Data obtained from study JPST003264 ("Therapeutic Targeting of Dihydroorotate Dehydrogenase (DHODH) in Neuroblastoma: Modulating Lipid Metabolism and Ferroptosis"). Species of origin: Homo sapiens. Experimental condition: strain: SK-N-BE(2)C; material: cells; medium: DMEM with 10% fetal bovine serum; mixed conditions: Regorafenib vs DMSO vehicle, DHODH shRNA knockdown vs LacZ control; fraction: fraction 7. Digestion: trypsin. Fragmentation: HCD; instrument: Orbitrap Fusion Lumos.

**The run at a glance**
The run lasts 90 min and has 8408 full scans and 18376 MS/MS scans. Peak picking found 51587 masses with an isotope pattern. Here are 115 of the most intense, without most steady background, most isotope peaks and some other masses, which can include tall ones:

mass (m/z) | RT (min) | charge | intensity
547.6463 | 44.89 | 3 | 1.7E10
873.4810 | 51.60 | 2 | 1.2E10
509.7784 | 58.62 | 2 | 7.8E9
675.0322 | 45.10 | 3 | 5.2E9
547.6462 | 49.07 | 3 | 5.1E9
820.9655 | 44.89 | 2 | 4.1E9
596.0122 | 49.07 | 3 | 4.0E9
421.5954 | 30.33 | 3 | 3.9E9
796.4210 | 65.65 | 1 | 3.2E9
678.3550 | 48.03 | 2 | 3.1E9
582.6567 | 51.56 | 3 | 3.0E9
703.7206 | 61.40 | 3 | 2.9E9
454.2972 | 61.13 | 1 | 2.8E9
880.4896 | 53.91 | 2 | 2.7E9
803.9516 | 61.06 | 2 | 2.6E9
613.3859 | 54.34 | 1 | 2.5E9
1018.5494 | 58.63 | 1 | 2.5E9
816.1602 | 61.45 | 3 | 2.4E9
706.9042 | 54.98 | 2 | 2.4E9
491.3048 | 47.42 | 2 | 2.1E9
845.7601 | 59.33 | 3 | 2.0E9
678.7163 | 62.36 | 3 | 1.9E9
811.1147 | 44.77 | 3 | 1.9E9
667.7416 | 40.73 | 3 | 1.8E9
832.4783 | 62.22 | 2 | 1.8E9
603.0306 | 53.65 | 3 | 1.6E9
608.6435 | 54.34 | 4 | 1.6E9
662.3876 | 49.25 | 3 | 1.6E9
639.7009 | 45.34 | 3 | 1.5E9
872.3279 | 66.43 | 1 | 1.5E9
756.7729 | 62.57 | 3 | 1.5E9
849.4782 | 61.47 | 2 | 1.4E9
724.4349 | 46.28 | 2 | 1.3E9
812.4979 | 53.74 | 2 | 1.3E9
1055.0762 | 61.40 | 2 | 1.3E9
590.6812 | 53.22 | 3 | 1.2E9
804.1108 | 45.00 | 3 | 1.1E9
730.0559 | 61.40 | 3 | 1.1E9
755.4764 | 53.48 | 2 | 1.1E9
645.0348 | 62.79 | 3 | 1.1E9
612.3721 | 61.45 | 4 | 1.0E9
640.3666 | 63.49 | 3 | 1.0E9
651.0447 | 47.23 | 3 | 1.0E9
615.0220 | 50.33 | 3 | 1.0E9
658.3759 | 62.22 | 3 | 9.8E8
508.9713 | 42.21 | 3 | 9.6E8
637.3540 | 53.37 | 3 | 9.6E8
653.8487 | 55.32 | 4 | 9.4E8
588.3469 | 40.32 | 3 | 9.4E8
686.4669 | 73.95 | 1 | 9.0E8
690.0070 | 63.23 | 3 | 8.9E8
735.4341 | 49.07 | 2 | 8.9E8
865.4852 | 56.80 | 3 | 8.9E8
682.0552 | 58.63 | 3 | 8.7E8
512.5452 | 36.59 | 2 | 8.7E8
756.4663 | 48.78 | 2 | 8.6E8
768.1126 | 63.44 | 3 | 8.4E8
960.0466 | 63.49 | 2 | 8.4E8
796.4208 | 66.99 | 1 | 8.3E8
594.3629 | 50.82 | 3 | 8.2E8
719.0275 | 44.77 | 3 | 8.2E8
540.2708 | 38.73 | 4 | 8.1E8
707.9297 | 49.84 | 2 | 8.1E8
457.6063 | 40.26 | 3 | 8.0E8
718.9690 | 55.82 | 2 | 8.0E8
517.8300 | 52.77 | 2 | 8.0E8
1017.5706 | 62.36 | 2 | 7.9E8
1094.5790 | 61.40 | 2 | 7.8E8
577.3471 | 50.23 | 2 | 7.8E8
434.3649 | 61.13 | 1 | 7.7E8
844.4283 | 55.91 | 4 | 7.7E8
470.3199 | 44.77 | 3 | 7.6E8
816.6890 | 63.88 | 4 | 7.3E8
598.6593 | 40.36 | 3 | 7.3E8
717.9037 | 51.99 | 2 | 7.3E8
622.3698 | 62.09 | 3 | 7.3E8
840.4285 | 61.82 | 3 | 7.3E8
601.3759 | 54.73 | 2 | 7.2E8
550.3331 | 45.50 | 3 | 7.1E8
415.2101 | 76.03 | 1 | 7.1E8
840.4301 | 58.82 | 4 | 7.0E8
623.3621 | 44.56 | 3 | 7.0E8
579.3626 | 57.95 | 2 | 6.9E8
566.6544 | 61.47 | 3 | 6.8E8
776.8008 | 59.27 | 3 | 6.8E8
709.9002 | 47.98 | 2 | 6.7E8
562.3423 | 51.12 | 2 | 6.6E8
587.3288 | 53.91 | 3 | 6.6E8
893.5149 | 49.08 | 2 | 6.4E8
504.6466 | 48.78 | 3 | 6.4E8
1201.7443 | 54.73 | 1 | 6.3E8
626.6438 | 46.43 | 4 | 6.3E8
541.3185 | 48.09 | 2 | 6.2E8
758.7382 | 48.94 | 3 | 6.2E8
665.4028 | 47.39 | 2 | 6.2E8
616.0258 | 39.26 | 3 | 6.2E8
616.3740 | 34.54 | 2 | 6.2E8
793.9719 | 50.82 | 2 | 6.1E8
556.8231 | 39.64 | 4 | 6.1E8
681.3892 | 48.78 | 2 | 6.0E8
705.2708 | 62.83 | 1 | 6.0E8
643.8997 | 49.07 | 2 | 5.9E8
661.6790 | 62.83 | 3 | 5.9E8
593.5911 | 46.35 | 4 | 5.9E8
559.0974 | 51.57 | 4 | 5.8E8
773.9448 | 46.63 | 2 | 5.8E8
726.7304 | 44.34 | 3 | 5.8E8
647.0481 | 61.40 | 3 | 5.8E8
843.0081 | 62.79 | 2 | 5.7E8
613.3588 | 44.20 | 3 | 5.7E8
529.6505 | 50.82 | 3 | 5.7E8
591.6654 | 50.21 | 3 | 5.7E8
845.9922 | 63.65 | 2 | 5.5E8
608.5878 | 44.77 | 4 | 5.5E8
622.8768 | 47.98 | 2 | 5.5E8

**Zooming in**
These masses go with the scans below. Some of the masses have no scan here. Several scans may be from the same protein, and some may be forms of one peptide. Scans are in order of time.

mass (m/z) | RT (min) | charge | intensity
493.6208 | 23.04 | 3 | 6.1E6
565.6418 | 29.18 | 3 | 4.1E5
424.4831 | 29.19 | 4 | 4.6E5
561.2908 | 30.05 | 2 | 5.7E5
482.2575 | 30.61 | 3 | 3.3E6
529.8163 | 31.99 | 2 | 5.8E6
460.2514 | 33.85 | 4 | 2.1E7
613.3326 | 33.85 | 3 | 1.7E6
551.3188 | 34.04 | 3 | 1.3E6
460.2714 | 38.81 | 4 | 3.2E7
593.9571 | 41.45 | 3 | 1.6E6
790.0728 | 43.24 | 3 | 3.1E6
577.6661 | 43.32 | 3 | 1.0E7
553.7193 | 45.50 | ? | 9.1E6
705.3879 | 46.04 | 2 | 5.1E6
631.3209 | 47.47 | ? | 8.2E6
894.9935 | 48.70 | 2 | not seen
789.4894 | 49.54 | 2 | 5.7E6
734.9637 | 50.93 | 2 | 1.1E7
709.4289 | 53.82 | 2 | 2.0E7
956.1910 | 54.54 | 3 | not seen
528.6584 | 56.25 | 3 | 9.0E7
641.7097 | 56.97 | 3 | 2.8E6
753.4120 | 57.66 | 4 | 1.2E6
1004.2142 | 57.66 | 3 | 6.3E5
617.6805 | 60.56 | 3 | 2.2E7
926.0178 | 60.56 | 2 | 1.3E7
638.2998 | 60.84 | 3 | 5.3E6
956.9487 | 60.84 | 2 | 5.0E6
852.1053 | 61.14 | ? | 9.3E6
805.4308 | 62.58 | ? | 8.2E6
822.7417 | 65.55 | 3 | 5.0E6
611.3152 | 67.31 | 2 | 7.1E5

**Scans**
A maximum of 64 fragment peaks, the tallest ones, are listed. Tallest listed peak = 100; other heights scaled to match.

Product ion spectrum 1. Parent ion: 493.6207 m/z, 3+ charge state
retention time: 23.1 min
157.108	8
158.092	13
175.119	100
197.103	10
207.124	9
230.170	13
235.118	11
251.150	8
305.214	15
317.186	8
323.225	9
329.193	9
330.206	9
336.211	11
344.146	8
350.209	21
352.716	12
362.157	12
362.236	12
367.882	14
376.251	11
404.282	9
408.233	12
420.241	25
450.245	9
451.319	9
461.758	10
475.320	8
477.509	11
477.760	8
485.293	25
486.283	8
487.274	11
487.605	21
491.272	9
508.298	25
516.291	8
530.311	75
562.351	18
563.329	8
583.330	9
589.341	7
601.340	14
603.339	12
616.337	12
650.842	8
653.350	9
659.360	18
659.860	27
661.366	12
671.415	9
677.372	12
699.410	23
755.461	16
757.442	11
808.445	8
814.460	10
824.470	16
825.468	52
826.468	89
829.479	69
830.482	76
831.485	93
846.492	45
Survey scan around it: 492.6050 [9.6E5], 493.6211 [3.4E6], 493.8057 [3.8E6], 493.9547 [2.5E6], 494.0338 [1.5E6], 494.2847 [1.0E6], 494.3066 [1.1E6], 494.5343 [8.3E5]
Matched peaks: {"175.119": "y(1)", "508.298": "y(4)", "846.492": "y(7)", "530.311": "y(9)^2", "420.241": "b(1)", "317.186": "b(3)^2", "486.283": "b(6)^2", "603.339": "b(8)^2", "157.108": "y(1)-H2O", "158.092": "y(1)-NH3", "491.272": "y(4)-NH3", "616.337": "b(3)-NH3", "826.468": "b(5)-NH3", "305.214": "intact tag"}
ID: (tmtpro)-DGRPLQPHVR (95%)
Source protein: Echinoderm microtubule-associated protein-like 4 (EML4, Q9HC35)

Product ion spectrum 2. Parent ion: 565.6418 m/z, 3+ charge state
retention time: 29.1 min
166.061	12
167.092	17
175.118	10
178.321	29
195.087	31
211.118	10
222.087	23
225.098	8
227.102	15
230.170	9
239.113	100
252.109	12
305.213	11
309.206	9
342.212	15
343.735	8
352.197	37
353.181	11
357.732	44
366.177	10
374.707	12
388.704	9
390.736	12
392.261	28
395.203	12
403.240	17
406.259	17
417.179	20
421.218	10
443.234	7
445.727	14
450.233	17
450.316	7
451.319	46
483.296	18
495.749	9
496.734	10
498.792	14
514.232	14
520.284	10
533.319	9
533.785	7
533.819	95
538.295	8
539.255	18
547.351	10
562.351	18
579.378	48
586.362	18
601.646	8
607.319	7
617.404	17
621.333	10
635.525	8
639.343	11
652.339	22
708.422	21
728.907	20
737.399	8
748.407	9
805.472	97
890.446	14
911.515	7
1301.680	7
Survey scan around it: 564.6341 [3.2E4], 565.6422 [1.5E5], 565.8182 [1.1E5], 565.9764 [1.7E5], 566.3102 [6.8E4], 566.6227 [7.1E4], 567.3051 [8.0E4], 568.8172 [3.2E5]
Matched peaks: {"451.319": "y(1)", "579.378": "y(2)", "708.422": "y(3)", "805.472": "y(4)", "403.240": "y(4)^2", "728.907": "y(10)^2", "239.113": "b(2)", "352.197": "b(3)", "639.343": "b(6)", "388.704": "b(7)^2", "890.446": "b(8)", "445.727": "b(8)^2", "562.351": "y(2)-NH3", "421.218": "b(4)-H2O", "621.333": "b(6)-H2O", "211.118": "a(2)", "225.098": "SH internal", "227.102": "PE internal", "252.109": "HN internal", "305.213": "intact tag"}
ID: THLSLSHNPEQK(tmtpro) (99%)
Source protein: C-1-tetrahydrofolate synthase, cytoplasmic (MTHFD1, P11586)

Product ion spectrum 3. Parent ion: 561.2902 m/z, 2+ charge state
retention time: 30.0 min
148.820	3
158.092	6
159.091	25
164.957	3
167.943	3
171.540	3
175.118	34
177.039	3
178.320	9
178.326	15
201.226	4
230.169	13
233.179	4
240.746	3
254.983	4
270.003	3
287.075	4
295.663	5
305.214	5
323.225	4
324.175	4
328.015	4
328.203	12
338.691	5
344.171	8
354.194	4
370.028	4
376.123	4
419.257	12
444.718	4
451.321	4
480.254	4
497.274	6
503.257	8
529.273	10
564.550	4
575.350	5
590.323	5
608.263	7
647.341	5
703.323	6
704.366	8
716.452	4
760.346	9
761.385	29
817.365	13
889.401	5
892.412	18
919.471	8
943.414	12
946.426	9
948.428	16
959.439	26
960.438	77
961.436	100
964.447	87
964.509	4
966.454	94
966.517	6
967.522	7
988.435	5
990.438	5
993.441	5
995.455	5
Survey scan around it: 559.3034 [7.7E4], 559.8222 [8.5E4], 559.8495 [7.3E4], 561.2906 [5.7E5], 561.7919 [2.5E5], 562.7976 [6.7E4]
Matched peaks: {"175.118": "y(1)", "703.323": "y(8)", "760.346": "y(9)", "419.257": "b(2)", "590.323": "b(5)", "647.341": "b(6)", "704.366": "b(7)", "761.385": "b(8)", "158.092": "y(1)-NH3", "344.171": "y(2)-NH3", "159.091": "W immonium", "305.214": "intact tag"}
ID: (tmtpro)-GGGGGGGGWR (99%)
Source protein: Transformer-2 protein homolog beta (TRA2B, P62995)

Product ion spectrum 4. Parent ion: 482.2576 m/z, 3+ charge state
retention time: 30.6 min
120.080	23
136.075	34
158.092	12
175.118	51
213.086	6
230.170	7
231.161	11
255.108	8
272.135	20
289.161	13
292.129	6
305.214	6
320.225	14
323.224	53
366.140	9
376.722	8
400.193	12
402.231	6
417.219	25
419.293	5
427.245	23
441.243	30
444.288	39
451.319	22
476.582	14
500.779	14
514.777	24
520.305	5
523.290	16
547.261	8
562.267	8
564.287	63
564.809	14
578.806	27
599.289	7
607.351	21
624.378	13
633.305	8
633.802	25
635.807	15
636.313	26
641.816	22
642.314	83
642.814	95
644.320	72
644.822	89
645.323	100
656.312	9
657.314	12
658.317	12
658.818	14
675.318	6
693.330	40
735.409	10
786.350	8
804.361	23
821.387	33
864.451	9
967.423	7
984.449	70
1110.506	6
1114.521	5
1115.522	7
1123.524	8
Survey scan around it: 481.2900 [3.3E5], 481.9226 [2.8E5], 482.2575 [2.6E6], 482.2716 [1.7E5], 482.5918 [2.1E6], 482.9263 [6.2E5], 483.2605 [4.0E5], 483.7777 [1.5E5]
Matched peaks: {"175.118": "y(1)", "289.161": "y(2)", "417.219": "y(3)", "564.287": "y(4)", "693.330": "y(5)", "821.387": "y(6)", "984.449": "y(7)", "231.161": "b(1)^2", "624.378": "b(2)", "376.722": "b(3)^2", "441.243": "b(4)^2", "514.777": "b(5)^2", "578.806": "b(6)^2", "158.092": "y(1)-NH3", "272.135": "y(2)-NH3", "400.193": "y(3)-NH3", "547.261": "y(4)-NH3", "675.318": "y(5)-H2O", "804.361": "y(6)-NH3", "967.423": "y(7)-NH3", "607.351": "b(2)-NH3", "735.409": "b(3)-NH3", "864.451": "b(4)-NH3", "476.582": "prec-NH3^3", "292.129": "YQ internal", "120.080": "F immonium", "136.075": "Y immonium", "305.214": "intact tag"}
ID: (tmtpro)-RYQEFQNR (99%)
Source protein: 1-phosphatidylinositol 4,5-bisphosphate phosphodiesterase beta-3 (PLCB3, Q01970)

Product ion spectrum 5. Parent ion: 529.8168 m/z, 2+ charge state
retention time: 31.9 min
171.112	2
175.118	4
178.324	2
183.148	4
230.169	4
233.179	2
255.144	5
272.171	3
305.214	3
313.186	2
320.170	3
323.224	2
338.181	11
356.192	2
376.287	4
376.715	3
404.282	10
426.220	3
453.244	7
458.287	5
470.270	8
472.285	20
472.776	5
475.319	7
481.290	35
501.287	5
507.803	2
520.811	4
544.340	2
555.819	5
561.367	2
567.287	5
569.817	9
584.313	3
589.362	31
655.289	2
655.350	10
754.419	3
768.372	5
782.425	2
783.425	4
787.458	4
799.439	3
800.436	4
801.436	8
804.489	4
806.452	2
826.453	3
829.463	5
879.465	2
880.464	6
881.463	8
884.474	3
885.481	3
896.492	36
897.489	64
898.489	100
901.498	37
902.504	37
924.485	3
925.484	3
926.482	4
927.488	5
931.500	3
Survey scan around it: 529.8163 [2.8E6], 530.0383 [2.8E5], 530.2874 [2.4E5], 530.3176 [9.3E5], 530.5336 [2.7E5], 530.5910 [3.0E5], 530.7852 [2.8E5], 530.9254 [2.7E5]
Matched peaks: {"175.118": "y(1)", "272.171": "y(2)", "470.270": "y(4)", "655.350": "y(7)", "404.282": "b(1)", "589.362": "b(4)", "787.458": "b(6)", "255.144": "y(2)-NH3", "356.192": "y(3)-NH3", "453.244": "y(4)-NH3", "376.287": "a(1)", "561.367": "a(4)", "520.811": "prec-H2O^2", "305.214": "intact tag"}
ID: (tmtpro)-VGGAPTPR (95%)
Source protein: Homeobox protein DBX2 (DBX2, Q6ZNG2)

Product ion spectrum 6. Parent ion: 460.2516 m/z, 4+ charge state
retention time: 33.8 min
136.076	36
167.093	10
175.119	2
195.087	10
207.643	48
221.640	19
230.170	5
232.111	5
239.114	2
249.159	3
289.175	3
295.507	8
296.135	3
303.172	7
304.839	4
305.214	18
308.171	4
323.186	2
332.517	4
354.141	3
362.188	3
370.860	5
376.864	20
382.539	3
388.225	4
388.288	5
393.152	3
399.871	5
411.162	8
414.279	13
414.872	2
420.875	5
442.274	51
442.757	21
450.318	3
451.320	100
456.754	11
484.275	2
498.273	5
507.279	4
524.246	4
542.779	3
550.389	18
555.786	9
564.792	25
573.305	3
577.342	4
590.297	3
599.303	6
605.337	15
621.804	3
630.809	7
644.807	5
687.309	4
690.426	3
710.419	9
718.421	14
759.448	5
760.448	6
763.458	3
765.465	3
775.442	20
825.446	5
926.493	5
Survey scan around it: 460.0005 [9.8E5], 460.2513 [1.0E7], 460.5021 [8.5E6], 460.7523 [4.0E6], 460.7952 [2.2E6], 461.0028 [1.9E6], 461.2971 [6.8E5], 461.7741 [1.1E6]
Matched peaks: {"451.320": "y(1)", "550.389": "y(2)", "710.419": "y(3)", "825.446": "y(4)", "926.493": "y(5)", "442.274": "b(1)", "221.640": "b(1)^2", "605.337": "b(2)", "303.172": "b(2)^2", "718.421": "b(3)", "775.442": "b(4)", "388.225": "b(4)^2", "456.754": "b(5)^2", "304.839": "b(5)^3", "507.279": "b(6)^2", "564.792": "b(7)^2", "376.864": "b(7)^3", "644.807": "b(8)^2", "498.273": "b(6)-H2O^2", "555.786": "b(7)-H2O^2", "414.279": "a(1)", "577.342": "a(2)", "690.426": "a(3)", "167.093": "GH-CO internal", "195.087": "GH internal", "239.114": "HT internal", "296.135": "GHT internal", "308.171": "LGH internal", "354.141": "HTD internal", "411.162": "GHTD internal", "136.076": "Y immonium", "305.214": "intact tag"}
ID: (tmtpro)-HYLGHTDC(cam)VK(tmtpro) (99%)
Source protein: Echinoderm microtubule-associated protein-like 4 (EML4, Q9HC35)

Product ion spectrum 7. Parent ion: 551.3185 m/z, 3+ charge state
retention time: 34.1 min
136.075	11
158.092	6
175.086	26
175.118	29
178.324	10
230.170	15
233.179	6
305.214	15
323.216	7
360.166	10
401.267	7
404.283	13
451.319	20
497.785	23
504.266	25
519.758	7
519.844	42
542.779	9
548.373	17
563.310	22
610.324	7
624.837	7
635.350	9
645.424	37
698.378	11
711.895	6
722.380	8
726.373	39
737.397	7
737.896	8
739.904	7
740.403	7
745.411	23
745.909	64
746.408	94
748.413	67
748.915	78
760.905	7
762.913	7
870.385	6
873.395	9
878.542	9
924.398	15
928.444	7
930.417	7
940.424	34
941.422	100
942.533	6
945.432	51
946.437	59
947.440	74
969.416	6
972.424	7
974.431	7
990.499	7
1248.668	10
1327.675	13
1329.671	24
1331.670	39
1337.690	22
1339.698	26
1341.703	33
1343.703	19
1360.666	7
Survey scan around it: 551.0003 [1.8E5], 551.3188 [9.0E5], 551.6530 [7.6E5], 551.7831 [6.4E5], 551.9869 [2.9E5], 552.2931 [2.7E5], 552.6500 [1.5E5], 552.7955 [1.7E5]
Matched peaks: {"451.319": "y(1)", "548.373": "y(2)", "645.424": "y(3)", "323.216": "y(3)^2", "401.267": "y(4)^2", "1248.668": "y(8)", "624.837": "y(8)^2", "404.283": "b(1)", "635.350": "b(3)", "722.380": "b(4)", "504.266": "b(6)^2", "990.499": "b(6)-NH3", "305.214": "intact tag"}
ID: (tmtpro)-VC(cam)ASERPPK(tmtpro) (90%)
Source protein: Ubiquitin carboxyl-terminal hydrolase 13 (USP13, Q92995)

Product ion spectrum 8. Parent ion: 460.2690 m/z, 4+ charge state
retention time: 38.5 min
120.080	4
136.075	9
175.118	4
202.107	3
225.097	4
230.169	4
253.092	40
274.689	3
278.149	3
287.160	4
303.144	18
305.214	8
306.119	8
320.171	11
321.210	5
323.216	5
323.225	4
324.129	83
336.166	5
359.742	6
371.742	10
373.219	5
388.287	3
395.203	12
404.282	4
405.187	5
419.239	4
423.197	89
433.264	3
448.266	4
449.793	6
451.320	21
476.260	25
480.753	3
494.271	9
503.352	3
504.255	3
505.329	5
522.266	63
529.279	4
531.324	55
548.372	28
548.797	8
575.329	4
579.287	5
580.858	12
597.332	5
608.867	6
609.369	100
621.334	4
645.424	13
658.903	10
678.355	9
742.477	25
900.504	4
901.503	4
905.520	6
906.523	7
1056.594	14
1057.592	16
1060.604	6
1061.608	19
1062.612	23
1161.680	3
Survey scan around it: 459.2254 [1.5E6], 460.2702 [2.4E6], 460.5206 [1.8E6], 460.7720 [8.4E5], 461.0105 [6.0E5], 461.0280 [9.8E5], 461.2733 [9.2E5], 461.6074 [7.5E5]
Matched peaks: {"451.320": "y(1)", "548.372": "y(2)", "274.689": "y(2)^2", "645.424": "y(3)", "323.216": "y(3)^2", "742.477": "y(4)", "371.742": "y(4)^2", "449.793": "y(5)^2", "531.324": "y(6)^2", "580.858": "y(7)^2", "609.369": "y(8)^2", "658.903": "y(9)^2", "253.092": "b(2)", "324.129": "b(3)", "423.197": "b(4)", "522.266": "b(5)", "621.334": "b(6)", "678.355": "b(7)", "548.797": "b(10)^2", "306.119": "b(3)-H2O", "405.187": "b(4)-H2O", "504.255": "b(5)-H2O", "225.097": "a(2)", "395.203": "a(4)", "494.271": "a(5)", "320.171": "YR internal", "419.239": "VYR internal", "448.266": "RPPP internal", "476.260": "GVYR internal", "136.075": "Y immonium", "305.214": "intact tag"}
ID: DHAVVVGVYRPPPK(tmtpro) (99%)
Source protein: rRNA 2'-O-methyltransferase fibrillarin (FBL, P22087)

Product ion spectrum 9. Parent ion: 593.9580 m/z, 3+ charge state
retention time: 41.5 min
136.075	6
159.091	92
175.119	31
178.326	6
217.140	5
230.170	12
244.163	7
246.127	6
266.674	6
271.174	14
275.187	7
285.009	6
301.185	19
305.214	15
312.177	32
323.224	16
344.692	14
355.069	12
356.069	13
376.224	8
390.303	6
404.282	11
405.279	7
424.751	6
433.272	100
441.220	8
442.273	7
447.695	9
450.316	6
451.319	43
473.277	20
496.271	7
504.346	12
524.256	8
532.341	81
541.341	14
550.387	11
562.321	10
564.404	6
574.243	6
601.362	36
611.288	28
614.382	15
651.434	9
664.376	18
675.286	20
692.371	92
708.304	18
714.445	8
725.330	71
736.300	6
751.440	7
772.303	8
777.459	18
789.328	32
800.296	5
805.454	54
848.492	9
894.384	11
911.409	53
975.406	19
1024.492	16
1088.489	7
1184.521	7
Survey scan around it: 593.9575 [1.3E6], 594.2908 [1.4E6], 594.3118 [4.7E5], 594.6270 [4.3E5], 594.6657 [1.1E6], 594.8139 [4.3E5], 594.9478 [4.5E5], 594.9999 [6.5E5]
Matched peaks: {"175.119": "y(1)", "312.177": "y(2)", "441.220": "y(3)", "675.286": "y(5)", "789.328": "y(6)", "975.406": "y(7)", "1088.489": "y(8)", "433.272": "b(1)", "532.341": "b(2)", "692.371": "b(3)", "805.454": "b(4)", "524.256": "y(4)-CH4SO", "611.288": "y(5)-CH4SO", "725.330": "y(6)-CH4SO", "772.303": "y(6)-NH3", "911.409": "y(7)-CH4SO", "1024.492": "y(8)-CH4SO", "1184.521": "y(9)-CH4SO", "405.279": "a(1)", "504.346": "a(2)", "664.376": "a(3)", "777.459": "a(4)", "574.243": "C(cam)LWN internal", "159.091": "W immonium", "305.214": "intact tag"}
ID: (tmtpro)-QVC(cam)LWNSM(ox)EHR (99%)
Source protein: Echinoderm microtubule-associated protein-like 4 (EML4, Q9HC35)

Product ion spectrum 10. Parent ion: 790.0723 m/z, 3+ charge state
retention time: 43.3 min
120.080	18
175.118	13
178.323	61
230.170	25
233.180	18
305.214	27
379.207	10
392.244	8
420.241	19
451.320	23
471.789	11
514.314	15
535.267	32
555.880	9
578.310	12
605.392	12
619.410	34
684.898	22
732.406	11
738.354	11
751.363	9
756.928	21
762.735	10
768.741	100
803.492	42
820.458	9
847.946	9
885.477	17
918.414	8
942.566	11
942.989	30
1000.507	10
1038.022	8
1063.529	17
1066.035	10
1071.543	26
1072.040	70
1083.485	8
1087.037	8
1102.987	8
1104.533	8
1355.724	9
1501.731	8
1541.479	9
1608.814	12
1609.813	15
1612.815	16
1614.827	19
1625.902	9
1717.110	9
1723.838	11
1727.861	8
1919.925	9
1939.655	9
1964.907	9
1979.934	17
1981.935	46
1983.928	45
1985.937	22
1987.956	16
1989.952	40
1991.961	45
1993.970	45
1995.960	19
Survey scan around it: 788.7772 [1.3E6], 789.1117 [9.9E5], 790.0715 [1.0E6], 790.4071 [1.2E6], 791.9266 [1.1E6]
Matched peaks: {"451.320": "y(1)", "619.410": "y(3)", "803.492": "y(5)", "684.898": "y(9)^2", "420.241": "b(1)", "535.267": "b(2)", "942.566": "y(6)-NH3", "471.789": "y(6)-NH3^2", "1625.902": "y(12)-CH4SO", "1083.485": "b(8)-CH4SO", "1501.731": "b(11)-CH4SO", "392.244": "a(1)", "768.741": "prec-CH4SO^3", "120.080": "F immonium", "305.214": "intact tag"}
ID: (tmtpro)-DDGSSM(ox)SFYVRPSPAK(tmtpro) (90%)
Source protein: Telomeric repeat-binding factor 2-interacting protein 1 (TERF2IP, Q9NYB0)

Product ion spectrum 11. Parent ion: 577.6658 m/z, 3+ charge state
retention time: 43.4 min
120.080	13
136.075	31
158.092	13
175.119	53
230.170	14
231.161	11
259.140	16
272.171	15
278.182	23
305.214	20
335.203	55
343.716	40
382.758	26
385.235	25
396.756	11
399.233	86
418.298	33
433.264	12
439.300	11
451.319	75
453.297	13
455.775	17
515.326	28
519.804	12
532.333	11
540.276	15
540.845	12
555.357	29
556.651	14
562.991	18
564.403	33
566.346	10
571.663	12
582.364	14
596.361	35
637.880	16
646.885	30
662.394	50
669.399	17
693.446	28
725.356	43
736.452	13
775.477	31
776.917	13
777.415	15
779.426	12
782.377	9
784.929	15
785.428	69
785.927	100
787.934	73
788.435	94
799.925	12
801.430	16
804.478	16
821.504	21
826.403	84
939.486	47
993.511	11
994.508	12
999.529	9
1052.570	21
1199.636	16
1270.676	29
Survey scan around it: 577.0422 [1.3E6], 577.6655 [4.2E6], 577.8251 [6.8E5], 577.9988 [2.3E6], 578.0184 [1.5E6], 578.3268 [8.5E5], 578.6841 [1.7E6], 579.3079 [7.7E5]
Matched peaks: {"175.119": "y(1)", "540.276": "y(4)", "725.356": "y(6)", "826.403": "y(7)", "939.486": "y(8)", "1052.570": "y(9)", "1199.636": "y(10)", "1270.676": "y(11)", "231.161": "b(1)^2", "396.756": "b(4)^2", "453.297": "b(5)^2", "532.333": "b(7)^2", "596.361": "b(8)^2", "646.885": "b(9)^2", "158.092": "y(1)-NH3", "259.140": "y(2)-NH3", "515.326": "b(2)-NH3", "662.394": "b(3)-NH3", "775.477": "b(4)-NH3", "637.880": "b(9)-H2O^2", "571.663": "prec-H2O^3", "120.080": "F immonium", "136.075": "Y immonium", "305.214": "intact tag"}
ID: (tmtpro)-RAFIITGQTYTR (99%)
Source protein: Adenylosuccinate lyase (ADSL, P30566)

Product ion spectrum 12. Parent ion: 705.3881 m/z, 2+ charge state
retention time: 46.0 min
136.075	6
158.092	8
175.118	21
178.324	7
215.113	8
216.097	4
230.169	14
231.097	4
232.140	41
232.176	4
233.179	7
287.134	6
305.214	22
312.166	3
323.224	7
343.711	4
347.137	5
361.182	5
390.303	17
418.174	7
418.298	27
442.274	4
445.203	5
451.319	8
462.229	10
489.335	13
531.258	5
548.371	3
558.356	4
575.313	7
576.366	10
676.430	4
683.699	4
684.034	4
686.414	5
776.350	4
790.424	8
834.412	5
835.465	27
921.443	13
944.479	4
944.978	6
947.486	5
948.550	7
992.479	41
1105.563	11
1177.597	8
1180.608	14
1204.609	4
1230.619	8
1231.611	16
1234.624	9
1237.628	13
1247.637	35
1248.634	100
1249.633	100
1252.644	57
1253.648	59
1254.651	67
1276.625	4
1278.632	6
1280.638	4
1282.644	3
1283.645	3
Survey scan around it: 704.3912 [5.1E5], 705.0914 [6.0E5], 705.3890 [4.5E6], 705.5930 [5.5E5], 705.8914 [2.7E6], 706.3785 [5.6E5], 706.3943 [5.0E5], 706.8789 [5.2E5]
Matched peaks: {"175.118": "y(1)", "232.140": "y(2)", "361.182": "y(3)", "462.229": "y(4)", "575.313": "y(5)", "834.412": "y(7)", "921.443": "y(8)", "992.479": "y(9)", "418.298": "b(1)", "489.335": "b(2)", "576.366": "b(3)", "835.465": "b(5)", "948.550": "b(6)", "158.092": "y(1)-NH3", "215.113": "y(2)-NH3", "445.203": "y(4)-NH3", "558.356": "b(3)-H2O", "686.414": "b(4)-H2O", "390.303": "a(1)", "548.371": "a(3)", "287.134": "ASQ internal", "347.137": "SQM internal", "418.174": "ASQM internal", "305.214": "intact tag"}
ID: (tmtpro)-IASQMITEGR (99%)
Source protein: COP9 signalosome complex subunit 4 (COPS4, Q9BT78)

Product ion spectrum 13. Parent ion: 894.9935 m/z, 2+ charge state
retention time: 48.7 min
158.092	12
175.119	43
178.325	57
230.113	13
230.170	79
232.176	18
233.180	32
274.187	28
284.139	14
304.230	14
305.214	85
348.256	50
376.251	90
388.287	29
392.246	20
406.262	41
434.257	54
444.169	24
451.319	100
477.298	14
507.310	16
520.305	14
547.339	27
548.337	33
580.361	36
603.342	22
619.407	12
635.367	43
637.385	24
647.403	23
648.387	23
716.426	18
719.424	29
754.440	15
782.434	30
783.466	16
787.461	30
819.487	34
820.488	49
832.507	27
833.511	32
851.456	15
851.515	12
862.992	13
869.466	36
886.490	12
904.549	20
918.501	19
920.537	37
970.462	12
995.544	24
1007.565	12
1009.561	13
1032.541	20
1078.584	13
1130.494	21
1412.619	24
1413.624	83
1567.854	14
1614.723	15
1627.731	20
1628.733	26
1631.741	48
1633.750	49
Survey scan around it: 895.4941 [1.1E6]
Matched peaks: {"451.319": "y(1)", "580.361": "y(2)", "1009.561": "y(6)", "392.246": "b(1)", "520.305": "b(2)", "851.456": "b(5)", "603.342": "b(3)-CH4SO", "716.426": "b(4)-CH4SO", "787.461": "b(5)-CH4SO", "918.501": "b(6)-CH4SO", "1032.541": "b(7)-CH4SO", "862.992": "prec-CH4SO^2", "305.214": "intact tag"}
ID: (tmtpro)-SQM(ox)LAMNIEK(tmtpro) (90%) / (tmtpro)-ATAVM(ox)PDGQFK(tmtpro) (5%)
The evidence is split between these peptides.
Source protein: Eukaryotic translation initiation factor 3 subunit E (EIF3E, P60228)

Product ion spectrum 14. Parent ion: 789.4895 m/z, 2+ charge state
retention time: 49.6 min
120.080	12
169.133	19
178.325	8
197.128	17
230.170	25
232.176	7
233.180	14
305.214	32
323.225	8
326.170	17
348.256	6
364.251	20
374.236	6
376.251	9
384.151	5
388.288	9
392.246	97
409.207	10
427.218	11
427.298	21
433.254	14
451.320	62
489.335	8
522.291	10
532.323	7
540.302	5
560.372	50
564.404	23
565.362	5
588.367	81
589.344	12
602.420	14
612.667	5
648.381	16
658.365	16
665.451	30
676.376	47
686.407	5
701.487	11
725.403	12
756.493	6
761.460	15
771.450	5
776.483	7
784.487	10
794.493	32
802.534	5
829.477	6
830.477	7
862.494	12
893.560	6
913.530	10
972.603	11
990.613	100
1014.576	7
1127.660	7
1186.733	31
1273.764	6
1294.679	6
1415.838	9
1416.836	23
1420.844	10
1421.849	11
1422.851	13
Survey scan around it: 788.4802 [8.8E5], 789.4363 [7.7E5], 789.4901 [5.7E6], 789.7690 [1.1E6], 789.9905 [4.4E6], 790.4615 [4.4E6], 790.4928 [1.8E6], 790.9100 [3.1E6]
Matched peaks: {"451.320": "y(1)", "564.404": "y(2)", "665.451": "y(3)", "794.493": "y(4)", "893.560": "y(5)", "990.613": "y(6)", "1186.733": "y(8)", "392.246": "b(1)", "588.367": "b(3)", "784.487": "b(5)", "913.530": "b(6)", "1014.576": "b(7)", "1127.660": "b(8)", "776.483": "y(4)-H2O", "972.603": "y(6)-H2O", "364.251": "a(1)", "560.372": "a(3)", "756.493": "a(5)", "169.133": "PV-CO internal", "197.128": "PV internal", "326.170": "PVE internal", "427.218": "PVET internal", "522.291": "PVPVE internal", "540.302": "PVETL internal", "305.214": "intact tag"}
ID: (tmtpro)-SPVPVETLK(tmtpro) (99%)
Source protein: Leucine-rich repeat flightless-interacting protein 1 (LRRFIP1, Q32MZ4)

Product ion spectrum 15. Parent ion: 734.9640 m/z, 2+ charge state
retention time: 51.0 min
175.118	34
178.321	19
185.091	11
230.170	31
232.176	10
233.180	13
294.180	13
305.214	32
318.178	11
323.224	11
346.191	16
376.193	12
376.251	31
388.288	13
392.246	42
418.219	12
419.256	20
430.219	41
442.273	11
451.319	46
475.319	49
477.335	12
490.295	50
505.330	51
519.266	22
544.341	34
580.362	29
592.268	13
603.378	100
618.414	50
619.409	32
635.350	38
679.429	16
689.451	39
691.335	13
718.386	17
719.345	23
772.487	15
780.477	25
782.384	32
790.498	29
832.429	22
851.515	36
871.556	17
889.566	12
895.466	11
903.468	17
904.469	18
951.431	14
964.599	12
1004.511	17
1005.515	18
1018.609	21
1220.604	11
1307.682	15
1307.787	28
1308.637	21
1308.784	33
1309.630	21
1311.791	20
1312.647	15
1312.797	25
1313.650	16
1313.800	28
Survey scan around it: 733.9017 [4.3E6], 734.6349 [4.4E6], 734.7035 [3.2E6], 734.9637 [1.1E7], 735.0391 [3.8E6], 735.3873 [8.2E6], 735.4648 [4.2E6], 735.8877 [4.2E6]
Matched peaks: {"451.319": "y(1)", "580.362": "y(2)", "679.429": "y(3)", "780.477": "y(4)", "851.515": "y(5)", "964.599": "y(6)", "392.246": "b(1)", "505.330": "b(2)", "618.414": "b(3)", "689.451": "b(4)", "790.498": "b(5)", "889.566": "b(6)", "1018.609": "b(7)", "772.487": "b(5)-H2O", "871.556": "b(6)-H2O", "477.335": "a(2)", "305.214": "intact tag"}
ID: (tmtpro)-SLIATVEK(tmtpro) (99%)
Source protein: Cullin-4B (CUL4B, Q13620)

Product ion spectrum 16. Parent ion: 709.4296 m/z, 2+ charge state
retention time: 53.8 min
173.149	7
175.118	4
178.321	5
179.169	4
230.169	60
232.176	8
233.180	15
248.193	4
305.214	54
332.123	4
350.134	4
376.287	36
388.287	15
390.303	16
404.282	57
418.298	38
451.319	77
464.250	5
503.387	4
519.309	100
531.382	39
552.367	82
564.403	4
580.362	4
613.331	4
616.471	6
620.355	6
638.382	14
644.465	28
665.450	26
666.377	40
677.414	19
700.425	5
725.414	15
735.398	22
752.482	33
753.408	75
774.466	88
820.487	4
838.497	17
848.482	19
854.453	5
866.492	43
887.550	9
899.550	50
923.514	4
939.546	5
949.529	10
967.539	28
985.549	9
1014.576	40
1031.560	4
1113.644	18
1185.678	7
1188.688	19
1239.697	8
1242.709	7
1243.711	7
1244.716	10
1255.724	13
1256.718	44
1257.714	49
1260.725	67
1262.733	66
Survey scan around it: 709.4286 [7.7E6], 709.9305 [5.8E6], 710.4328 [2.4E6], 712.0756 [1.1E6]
Matched peaks: {"451.319": "y(1)", "552.367": "y(2)", "665.450": "y(3)", "752.482": "y(4)", "899.550": "y(5)", "1014.576": "y(6)", "404.282": "b(1)", "519.309": "b(2)", "666.377": "b(3)", "753.408": "b(4)", "866.492": "b(5)", "967.539": "b(6)", "735.398": "b(4)-H2O", "848.482": "b(5)-H2O", "949.529": "b(6)-H2O", "376.287": "a(1)", "638.382": "a(3)", "725.414": "a(4)", "838.497": "a(5)", "939.546": "a(6)", "700.425": "prec-H2O^2", "332.123": "DFS-H2O internal", "350.134": "DFS internal", "305.214": "intact tag"}
ID: (tmtpro)-VDFSITK(tmtpro) (99%)
Source protein: Transformer-2 protein homolog beta (TRA2B, P62995)

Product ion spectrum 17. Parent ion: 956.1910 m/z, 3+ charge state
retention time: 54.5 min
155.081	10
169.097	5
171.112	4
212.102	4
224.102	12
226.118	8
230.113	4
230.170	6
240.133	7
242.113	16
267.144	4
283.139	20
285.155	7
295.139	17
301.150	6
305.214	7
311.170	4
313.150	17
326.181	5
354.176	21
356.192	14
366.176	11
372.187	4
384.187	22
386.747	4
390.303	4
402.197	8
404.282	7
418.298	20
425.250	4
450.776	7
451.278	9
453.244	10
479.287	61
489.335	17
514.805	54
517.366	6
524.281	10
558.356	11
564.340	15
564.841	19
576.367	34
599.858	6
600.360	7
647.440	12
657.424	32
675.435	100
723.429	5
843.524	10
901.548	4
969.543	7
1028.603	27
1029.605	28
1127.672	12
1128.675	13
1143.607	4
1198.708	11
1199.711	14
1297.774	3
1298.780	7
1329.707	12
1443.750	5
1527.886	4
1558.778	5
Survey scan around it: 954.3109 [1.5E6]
Matched peaks: {"969.543": "y(8)", "1143.607": "y(10)", "1329.707": "y(12)", "1443.750": "y(13)", "1558.778": "y(14)", "418.298": "b(1)", "390.303": "a(1)", "305.214": "intact tag"}
ID: (tmtpro)-LK(tmtpro)ETIDN(deam)NSVSSPLQSLQQR (65%) / (tmtpro)-LK(tmtpro)ETIDNN(deam)SVSSPLQSLQQR (10%)
Localization is not certain.
Source protein: Eukaryotic translation initiation factor 3 subunit E (EIF3E, P60228), if the peptide is right

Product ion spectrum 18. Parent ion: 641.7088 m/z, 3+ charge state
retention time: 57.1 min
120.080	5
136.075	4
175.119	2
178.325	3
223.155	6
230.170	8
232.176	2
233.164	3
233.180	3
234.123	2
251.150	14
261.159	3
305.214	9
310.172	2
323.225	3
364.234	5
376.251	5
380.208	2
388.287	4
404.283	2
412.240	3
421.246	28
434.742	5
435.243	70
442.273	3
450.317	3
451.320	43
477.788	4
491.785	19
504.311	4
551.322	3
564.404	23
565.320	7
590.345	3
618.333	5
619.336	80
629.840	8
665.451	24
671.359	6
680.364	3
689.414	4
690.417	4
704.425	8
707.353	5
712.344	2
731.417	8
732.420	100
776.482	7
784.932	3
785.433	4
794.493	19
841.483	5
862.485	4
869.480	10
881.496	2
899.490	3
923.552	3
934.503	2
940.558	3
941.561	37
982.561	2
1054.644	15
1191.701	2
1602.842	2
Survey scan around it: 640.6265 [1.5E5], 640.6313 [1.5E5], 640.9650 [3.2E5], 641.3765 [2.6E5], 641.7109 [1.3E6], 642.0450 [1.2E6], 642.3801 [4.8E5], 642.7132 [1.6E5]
Matched peaks: {"451.320": "y(1)", "564.404": "y(2)", "665.451": "y(3)", "794.493": "y(4)", "941.561": "y(5)", "1054.644": "y(6)", "1191.701": "y(7)", "376.251": "b(1)", "504.311": "b(2)", "619.336": "b(3)", "732.420": "b(4)", "869.480": "b(5)", "435.243": "b(5)^2", "982.561": "b(6)", "491.785": "b(6)^2", "565.320": "b(7)^2", "629.840": "b(8)^2", "680.364": "b(9)^2", "776.482": "y(4)-H2O", "923.552": "y(5)-H2O", "671.359": "b(9)-H2O^2", "704.425": "a(4)", "841.483": "a(5)", "223.155": "LH-CO internal", "233.164": "LF-CO internal", "251.150": "LH internal", "261.159": "LF internal", "364.234": "LHL internal", "120.080": "F immonium", "305.214": "intact tag"}
ID: (tmtpro)-AQDLHLFETLK(tmtpro) (99%)
Source protein: NBAS subunit of NRZ tethering complex (NBAS, A2RRP1)

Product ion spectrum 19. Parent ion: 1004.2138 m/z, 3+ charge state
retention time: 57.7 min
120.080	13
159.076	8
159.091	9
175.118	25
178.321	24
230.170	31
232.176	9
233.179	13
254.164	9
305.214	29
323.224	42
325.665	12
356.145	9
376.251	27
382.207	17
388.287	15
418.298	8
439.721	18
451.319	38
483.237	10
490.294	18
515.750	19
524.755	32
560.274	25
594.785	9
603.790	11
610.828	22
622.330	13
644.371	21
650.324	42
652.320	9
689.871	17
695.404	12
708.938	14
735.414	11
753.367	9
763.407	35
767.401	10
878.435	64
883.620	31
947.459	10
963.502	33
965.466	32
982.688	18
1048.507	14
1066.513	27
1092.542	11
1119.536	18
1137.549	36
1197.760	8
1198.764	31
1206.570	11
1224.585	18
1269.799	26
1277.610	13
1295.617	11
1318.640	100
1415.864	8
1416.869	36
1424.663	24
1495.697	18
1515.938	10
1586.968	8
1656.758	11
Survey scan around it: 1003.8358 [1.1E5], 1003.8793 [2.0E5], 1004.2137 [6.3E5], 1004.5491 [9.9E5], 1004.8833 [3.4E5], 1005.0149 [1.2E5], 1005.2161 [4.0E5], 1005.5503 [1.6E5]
Matched peaks: {"451.319": "y(1)", "883.620": "y(2)", "982.688": "y(3)", "1198.764": "y(5)", "1269.799": "y(6)", "1416.869": "y(7)", "708.938": "y(7)^2", "1515.938": "y(8)", "1586.968": "y(9)", "376.251": "b(1)", "490.294": "b(2)", "650.324": "b(3)", "763.407": "b(4)", "878.435": "b(5)", "965.466": "b(6)", "1066.513": "b(7)", "1137.549": "b(8)", "1224.585": "b(9)", "1295.617": "b(10)", "1424.663": "b(11)", "1495.697": "b(12)", "947.459": "b(6)-H2O", "1048.507": "b(7)-H2O", "1119.536": "b(8)-H2O", "1206.570": "b(9)-H2O", "1277.610": "b(10)-H2O", "622.330": "a(3)", "735.414": "a(4)", "159.076": "AS internal", "120.080": "F immonium", "305.214": "intact tag"}
ID: (tmtpro)-ANC(cam)IDSTASAEAVFASEVK(tmtpro)K(tmtpro) (99%)
Source protein: rRNA 2'-O-methyltransferase fibrillarin (FBL, P22087)

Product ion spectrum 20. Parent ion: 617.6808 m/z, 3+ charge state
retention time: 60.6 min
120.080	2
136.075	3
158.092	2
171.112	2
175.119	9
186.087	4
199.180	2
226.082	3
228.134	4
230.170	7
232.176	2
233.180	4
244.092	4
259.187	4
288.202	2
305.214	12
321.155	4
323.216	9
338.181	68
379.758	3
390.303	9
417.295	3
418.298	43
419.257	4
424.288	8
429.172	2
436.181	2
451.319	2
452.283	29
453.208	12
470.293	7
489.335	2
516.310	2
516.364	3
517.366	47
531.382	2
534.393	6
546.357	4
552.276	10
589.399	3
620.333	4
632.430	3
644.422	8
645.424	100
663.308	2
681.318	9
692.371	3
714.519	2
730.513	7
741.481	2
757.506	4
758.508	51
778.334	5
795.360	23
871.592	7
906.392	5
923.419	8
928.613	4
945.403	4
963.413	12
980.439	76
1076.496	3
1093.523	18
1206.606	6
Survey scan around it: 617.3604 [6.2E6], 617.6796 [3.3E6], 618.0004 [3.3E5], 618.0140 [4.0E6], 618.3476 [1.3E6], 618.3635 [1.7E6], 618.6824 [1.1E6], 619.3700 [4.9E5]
Matched peaks: {"175.119": "y(1)", "338.181": "y(2)", "453.208": "y(3)", "552.276": "y(4)", "681.318": "y(5)", "795.360": "y(6)", "923.419": "y(7)", "980.439": "y(8)", "1093.523": "y(9)", "1206.606": "y(10)", "418.298": "b(1)", "517.366": "b(2)", "645.424": "b(3)", "758.508": "b(4)", "871.592": "b(5)", "928.613": "b(6)", "158.092": "y(1)-NH3", "321.155": "y(2)-NH3", "436.181": "y(3)-NH3", "663.308": "y(5)-H2O", "778.334": "y(6)-NH3", "906.392": "y(7)-NH3", "963.413": "y(8)-NH3", "1076.496": "y(9)-NH3", "741.481": "b(4)-NH3", "390.303": "a(1)", "730.513": "a(4)", "171.112": "LG internal", "186.087": "GQ internal", "226.082": "NE-H2O internal", "228.134": "VQ internal", "244.092": "NE internal", "429.172": "GQNE internal", "136.075": "Y immonium", "305.214": "intact tag"}
ID: (tmtpro)-IVQLLGQNEVDYR (99%)
Source protein: Uridine-cytidine kinase 2 (UCK2, Q9BZX2)

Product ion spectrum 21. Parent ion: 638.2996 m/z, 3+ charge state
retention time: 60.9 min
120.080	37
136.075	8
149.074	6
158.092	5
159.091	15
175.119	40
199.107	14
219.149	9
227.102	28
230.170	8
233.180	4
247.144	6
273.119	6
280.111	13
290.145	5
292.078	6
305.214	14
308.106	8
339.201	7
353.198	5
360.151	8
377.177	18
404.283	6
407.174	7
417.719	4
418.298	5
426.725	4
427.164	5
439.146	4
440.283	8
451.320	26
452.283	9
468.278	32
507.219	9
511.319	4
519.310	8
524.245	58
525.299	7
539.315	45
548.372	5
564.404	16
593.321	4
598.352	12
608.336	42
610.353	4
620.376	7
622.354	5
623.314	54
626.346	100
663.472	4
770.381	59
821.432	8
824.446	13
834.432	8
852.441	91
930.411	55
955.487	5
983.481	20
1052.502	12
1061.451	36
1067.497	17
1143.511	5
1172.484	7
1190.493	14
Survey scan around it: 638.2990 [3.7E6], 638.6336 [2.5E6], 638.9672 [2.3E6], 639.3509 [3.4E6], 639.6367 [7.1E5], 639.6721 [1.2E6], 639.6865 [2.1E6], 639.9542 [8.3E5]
Matched peaks: {"175.119": "y(1)", "290.145": "y(2)", "377.177": "y(3)", "524.245": "y(4)", "623.314": "y(5)", "770.381": "y(6)", "930.411": "y(7)", "1061.451": "y(8)", "1190.493": "y(9)", "468.278": "b(1)", "539.315": "b(2)", "626.346": "b(3)", "852.441": "b(5)", "983.481": "b(6)", "1143.511": "b(7)", "158.092": "y(1)-NH3", "273.119": "y(2)-NH3", "360.151": "y(3)-NH3", "507.219": "y(4)-NH3", "1172.484": "y(9)-H2O", "608.336": "b(3)-H2O", "834.432": "b(5)-H2O", "440.283": "a(1)", "511.319": "a(2)", "598.352": "a(3)", "824.446": "a(5)", "955.487": "a(6)", "199.107": "PE-CO internal", "219.149": "FV-CO internal", "227.102": "PE internal", "247.144": "FV internal", "280.111": "C(cam)F-CO internal", "292.078": "MC(cam) internal", "308.106": "C(cam)F internal", "407.174": "C(cam)FV internal", "439.146": "MC(cam)F internal", "120.080": "F immonium", "136.075": "Y immonium", "305.214": "intact tag"}
ID: (tmtpro)-YASPEMC(cam)FVFSDR (99%)
Source protein: Adenylosuccinate lyase (ADSL, P30566)

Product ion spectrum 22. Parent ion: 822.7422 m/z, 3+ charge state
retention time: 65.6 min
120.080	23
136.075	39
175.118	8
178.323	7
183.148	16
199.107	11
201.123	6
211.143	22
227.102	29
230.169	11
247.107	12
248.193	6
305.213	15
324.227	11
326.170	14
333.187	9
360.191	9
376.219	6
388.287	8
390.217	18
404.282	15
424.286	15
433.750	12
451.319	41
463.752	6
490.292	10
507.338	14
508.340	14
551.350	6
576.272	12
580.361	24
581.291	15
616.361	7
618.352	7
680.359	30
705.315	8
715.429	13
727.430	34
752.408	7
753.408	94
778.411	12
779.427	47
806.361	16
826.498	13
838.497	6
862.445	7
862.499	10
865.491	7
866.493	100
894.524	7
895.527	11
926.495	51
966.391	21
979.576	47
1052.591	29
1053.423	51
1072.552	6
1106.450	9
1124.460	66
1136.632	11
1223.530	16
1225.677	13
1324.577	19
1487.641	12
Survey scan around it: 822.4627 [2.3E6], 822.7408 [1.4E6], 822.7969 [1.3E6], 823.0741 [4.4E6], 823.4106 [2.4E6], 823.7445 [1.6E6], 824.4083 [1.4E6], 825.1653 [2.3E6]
Matched peaks: {"175.118": "y(1)", "333.187": "y(3)", "576.272": "y(5)", "705.315": "y(6)", "806.361": "y(7)", "966.391": "y(8)", "1053.423": "y(9)", "1124.460": "y(10)", "1223.530": "y(11)", "1324.577": "y(12)", "1487.641": "y(13)", "404.282": "b(1)", "551.350": "b(2)", "753.408": "b(4)", "866.493": "b(5)", "979.576": "b(6)", "1106.450": "y(10)-H2O", "1225.677": "b(8)-H2O", "838.497": "a(5)", "201.123": "TV internal", "120.080": "F immonium", "136.075": "Y immonium", "305.213": "intact tag"}
ID: (tmtpro)-VFSDIIYTVASC(cam)TENEASR (99%)
Source protein: THO complex subunit 2 (THOC2, Q8NI27)

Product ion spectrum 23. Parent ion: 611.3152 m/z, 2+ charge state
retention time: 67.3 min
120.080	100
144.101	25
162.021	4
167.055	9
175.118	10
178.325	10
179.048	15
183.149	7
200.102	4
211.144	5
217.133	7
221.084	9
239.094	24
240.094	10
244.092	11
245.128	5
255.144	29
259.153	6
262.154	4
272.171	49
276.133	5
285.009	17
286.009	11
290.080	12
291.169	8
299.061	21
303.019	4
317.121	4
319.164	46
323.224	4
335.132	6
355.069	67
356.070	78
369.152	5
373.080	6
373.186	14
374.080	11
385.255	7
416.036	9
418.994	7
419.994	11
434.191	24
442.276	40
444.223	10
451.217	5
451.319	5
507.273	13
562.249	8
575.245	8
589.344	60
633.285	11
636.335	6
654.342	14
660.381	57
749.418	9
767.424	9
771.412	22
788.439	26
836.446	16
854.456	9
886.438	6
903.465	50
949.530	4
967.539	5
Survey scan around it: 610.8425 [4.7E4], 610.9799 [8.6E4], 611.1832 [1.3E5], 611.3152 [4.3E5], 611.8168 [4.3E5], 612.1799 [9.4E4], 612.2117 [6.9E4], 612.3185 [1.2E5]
Matched peaks: no ion series assigned
ID: unidentified

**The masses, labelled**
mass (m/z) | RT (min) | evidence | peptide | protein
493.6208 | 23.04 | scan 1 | (tmtpro)-DGRPLQPHVR | EML4
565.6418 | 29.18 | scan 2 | THLSLSHNPEQK(tmtpro) | MTHFD1
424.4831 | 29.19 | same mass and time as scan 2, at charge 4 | THLSLSHNPEQK(tmtpro) | MTHFD1
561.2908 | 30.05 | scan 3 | (tmtpro)-GGGGGGGGWR | TRA2B
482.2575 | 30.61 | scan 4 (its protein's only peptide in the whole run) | (tmtpro)-RYQEFQNR | PLCB3 (rests on one peptide)
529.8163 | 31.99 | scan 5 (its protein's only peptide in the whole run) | (tmtpro)-VGGAPTPR | DBX2 (rests on one peptide)
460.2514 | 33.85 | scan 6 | (tmtpro)-HYLGHTDC(cam)VK(tmtpro) | EML4
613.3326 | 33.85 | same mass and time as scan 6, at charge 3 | (tmtpro)-HYLGHTDC(cam)VK(tmtpro) | EML4
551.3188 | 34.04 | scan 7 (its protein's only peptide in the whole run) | (tmtpro)-VC(cam)ASERPPK(tmtpro) | USP13 (rests on one peptide)
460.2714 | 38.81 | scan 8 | DHAVVVGVYRPPPK(tmtpro) | FBL
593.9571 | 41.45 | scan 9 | (tmtpro)-QVC(cam)LWNSM(ox)EHR | EML4
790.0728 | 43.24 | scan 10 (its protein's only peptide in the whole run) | (tmtpro)-DDGSSM(ox)SFYVRPSPAK(tmtpro) | TERF2IP (rests on one peptide)
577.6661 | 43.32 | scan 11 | (tmtpro)-RAFIITGQTYTR | ADSL
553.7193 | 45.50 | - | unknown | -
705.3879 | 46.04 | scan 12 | (tmtpro)-IASQMITEGR | COPS4
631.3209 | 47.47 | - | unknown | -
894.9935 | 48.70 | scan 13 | (tmtpro)-SQM(ox)LAMNIEK(tmtpro) | EIF3E
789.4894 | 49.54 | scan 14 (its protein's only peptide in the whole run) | (tmtpro)-SPVPVETLK(tmtpro) | LRRFIP1 (rests on one peptide)
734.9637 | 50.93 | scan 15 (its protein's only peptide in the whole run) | (tmtpro)-SLIATVEK(tmtpro) | CUL4B (rests on one peptide)
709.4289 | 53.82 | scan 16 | (tmtpro)-VDFSITK(tmtpro) | TRA2B
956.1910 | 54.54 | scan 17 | (tmtpro)-LK(tmtpro)ETIDN(deam)NSVSSPLQSLQQR (uncertain) | EIF3E, if the peptide is right
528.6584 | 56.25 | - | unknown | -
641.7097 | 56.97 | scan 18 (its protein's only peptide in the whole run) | (tmtpro)-AQDLHLFETLK(tmtpro) | NBAS (rests on one peptide)
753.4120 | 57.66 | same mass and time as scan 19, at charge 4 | (tmtpro)-ANC(cam)IDSTASAEAVFASEVK(tmtpro)K(tmtpro) | FBL
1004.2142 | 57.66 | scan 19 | (tmtpro)-ANC(cam)IDSTASAEAVFASEVK(tmtpro)K(tmtpro) | FBL
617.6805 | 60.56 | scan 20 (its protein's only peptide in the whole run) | (tmtpro)-IVQLLGQNEVDYR | UCK2 (rests on one peptide)
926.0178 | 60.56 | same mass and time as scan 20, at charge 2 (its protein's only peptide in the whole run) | (tmtpro)-IVQLLGQNEVDYR | UCK2 (rests on one peptide)
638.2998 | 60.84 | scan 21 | (tmtpro)-YASPEMC(cam)FVFSDR | ADSL
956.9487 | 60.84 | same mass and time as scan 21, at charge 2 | (tmtpro)-YASPEMC(cam)FVFSDR | ADSL
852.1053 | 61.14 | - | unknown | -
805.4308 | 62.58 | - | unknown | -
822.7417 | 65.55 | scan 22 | (tmtpro)-VFSDIIYTVASC(cam)TENEASR | THOC2
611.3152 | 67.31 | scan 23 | unknown | -

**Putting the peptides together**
- Scans 1, 6 and 9: 3 peptides of Echinoderm microtubule-associated protein-like 4 (EML4, Q9HC35). These scans cover residues 304-313, 335-344 and 615-625 of its 981 residues.
- Scans 3 and 16: 2 peptides of Transformer-2 protein homolog beta (TRA2B, P62995). These scans cover residues 191-197 and 242-251 of its 288 residues.
- Scans 8 and 19: 2 peptides of rRNA 2'-O-methyltransferase fibrillarin (FBL, P22087). These scans cover residues 266-285 and 305-318 of its 321 residues.
- Scans 11 and 21: 2 peptides of Adenylosuccinate lyase (ADSL, P30566). These scans cover residues 21-33 and 234-245 of its 484 residues.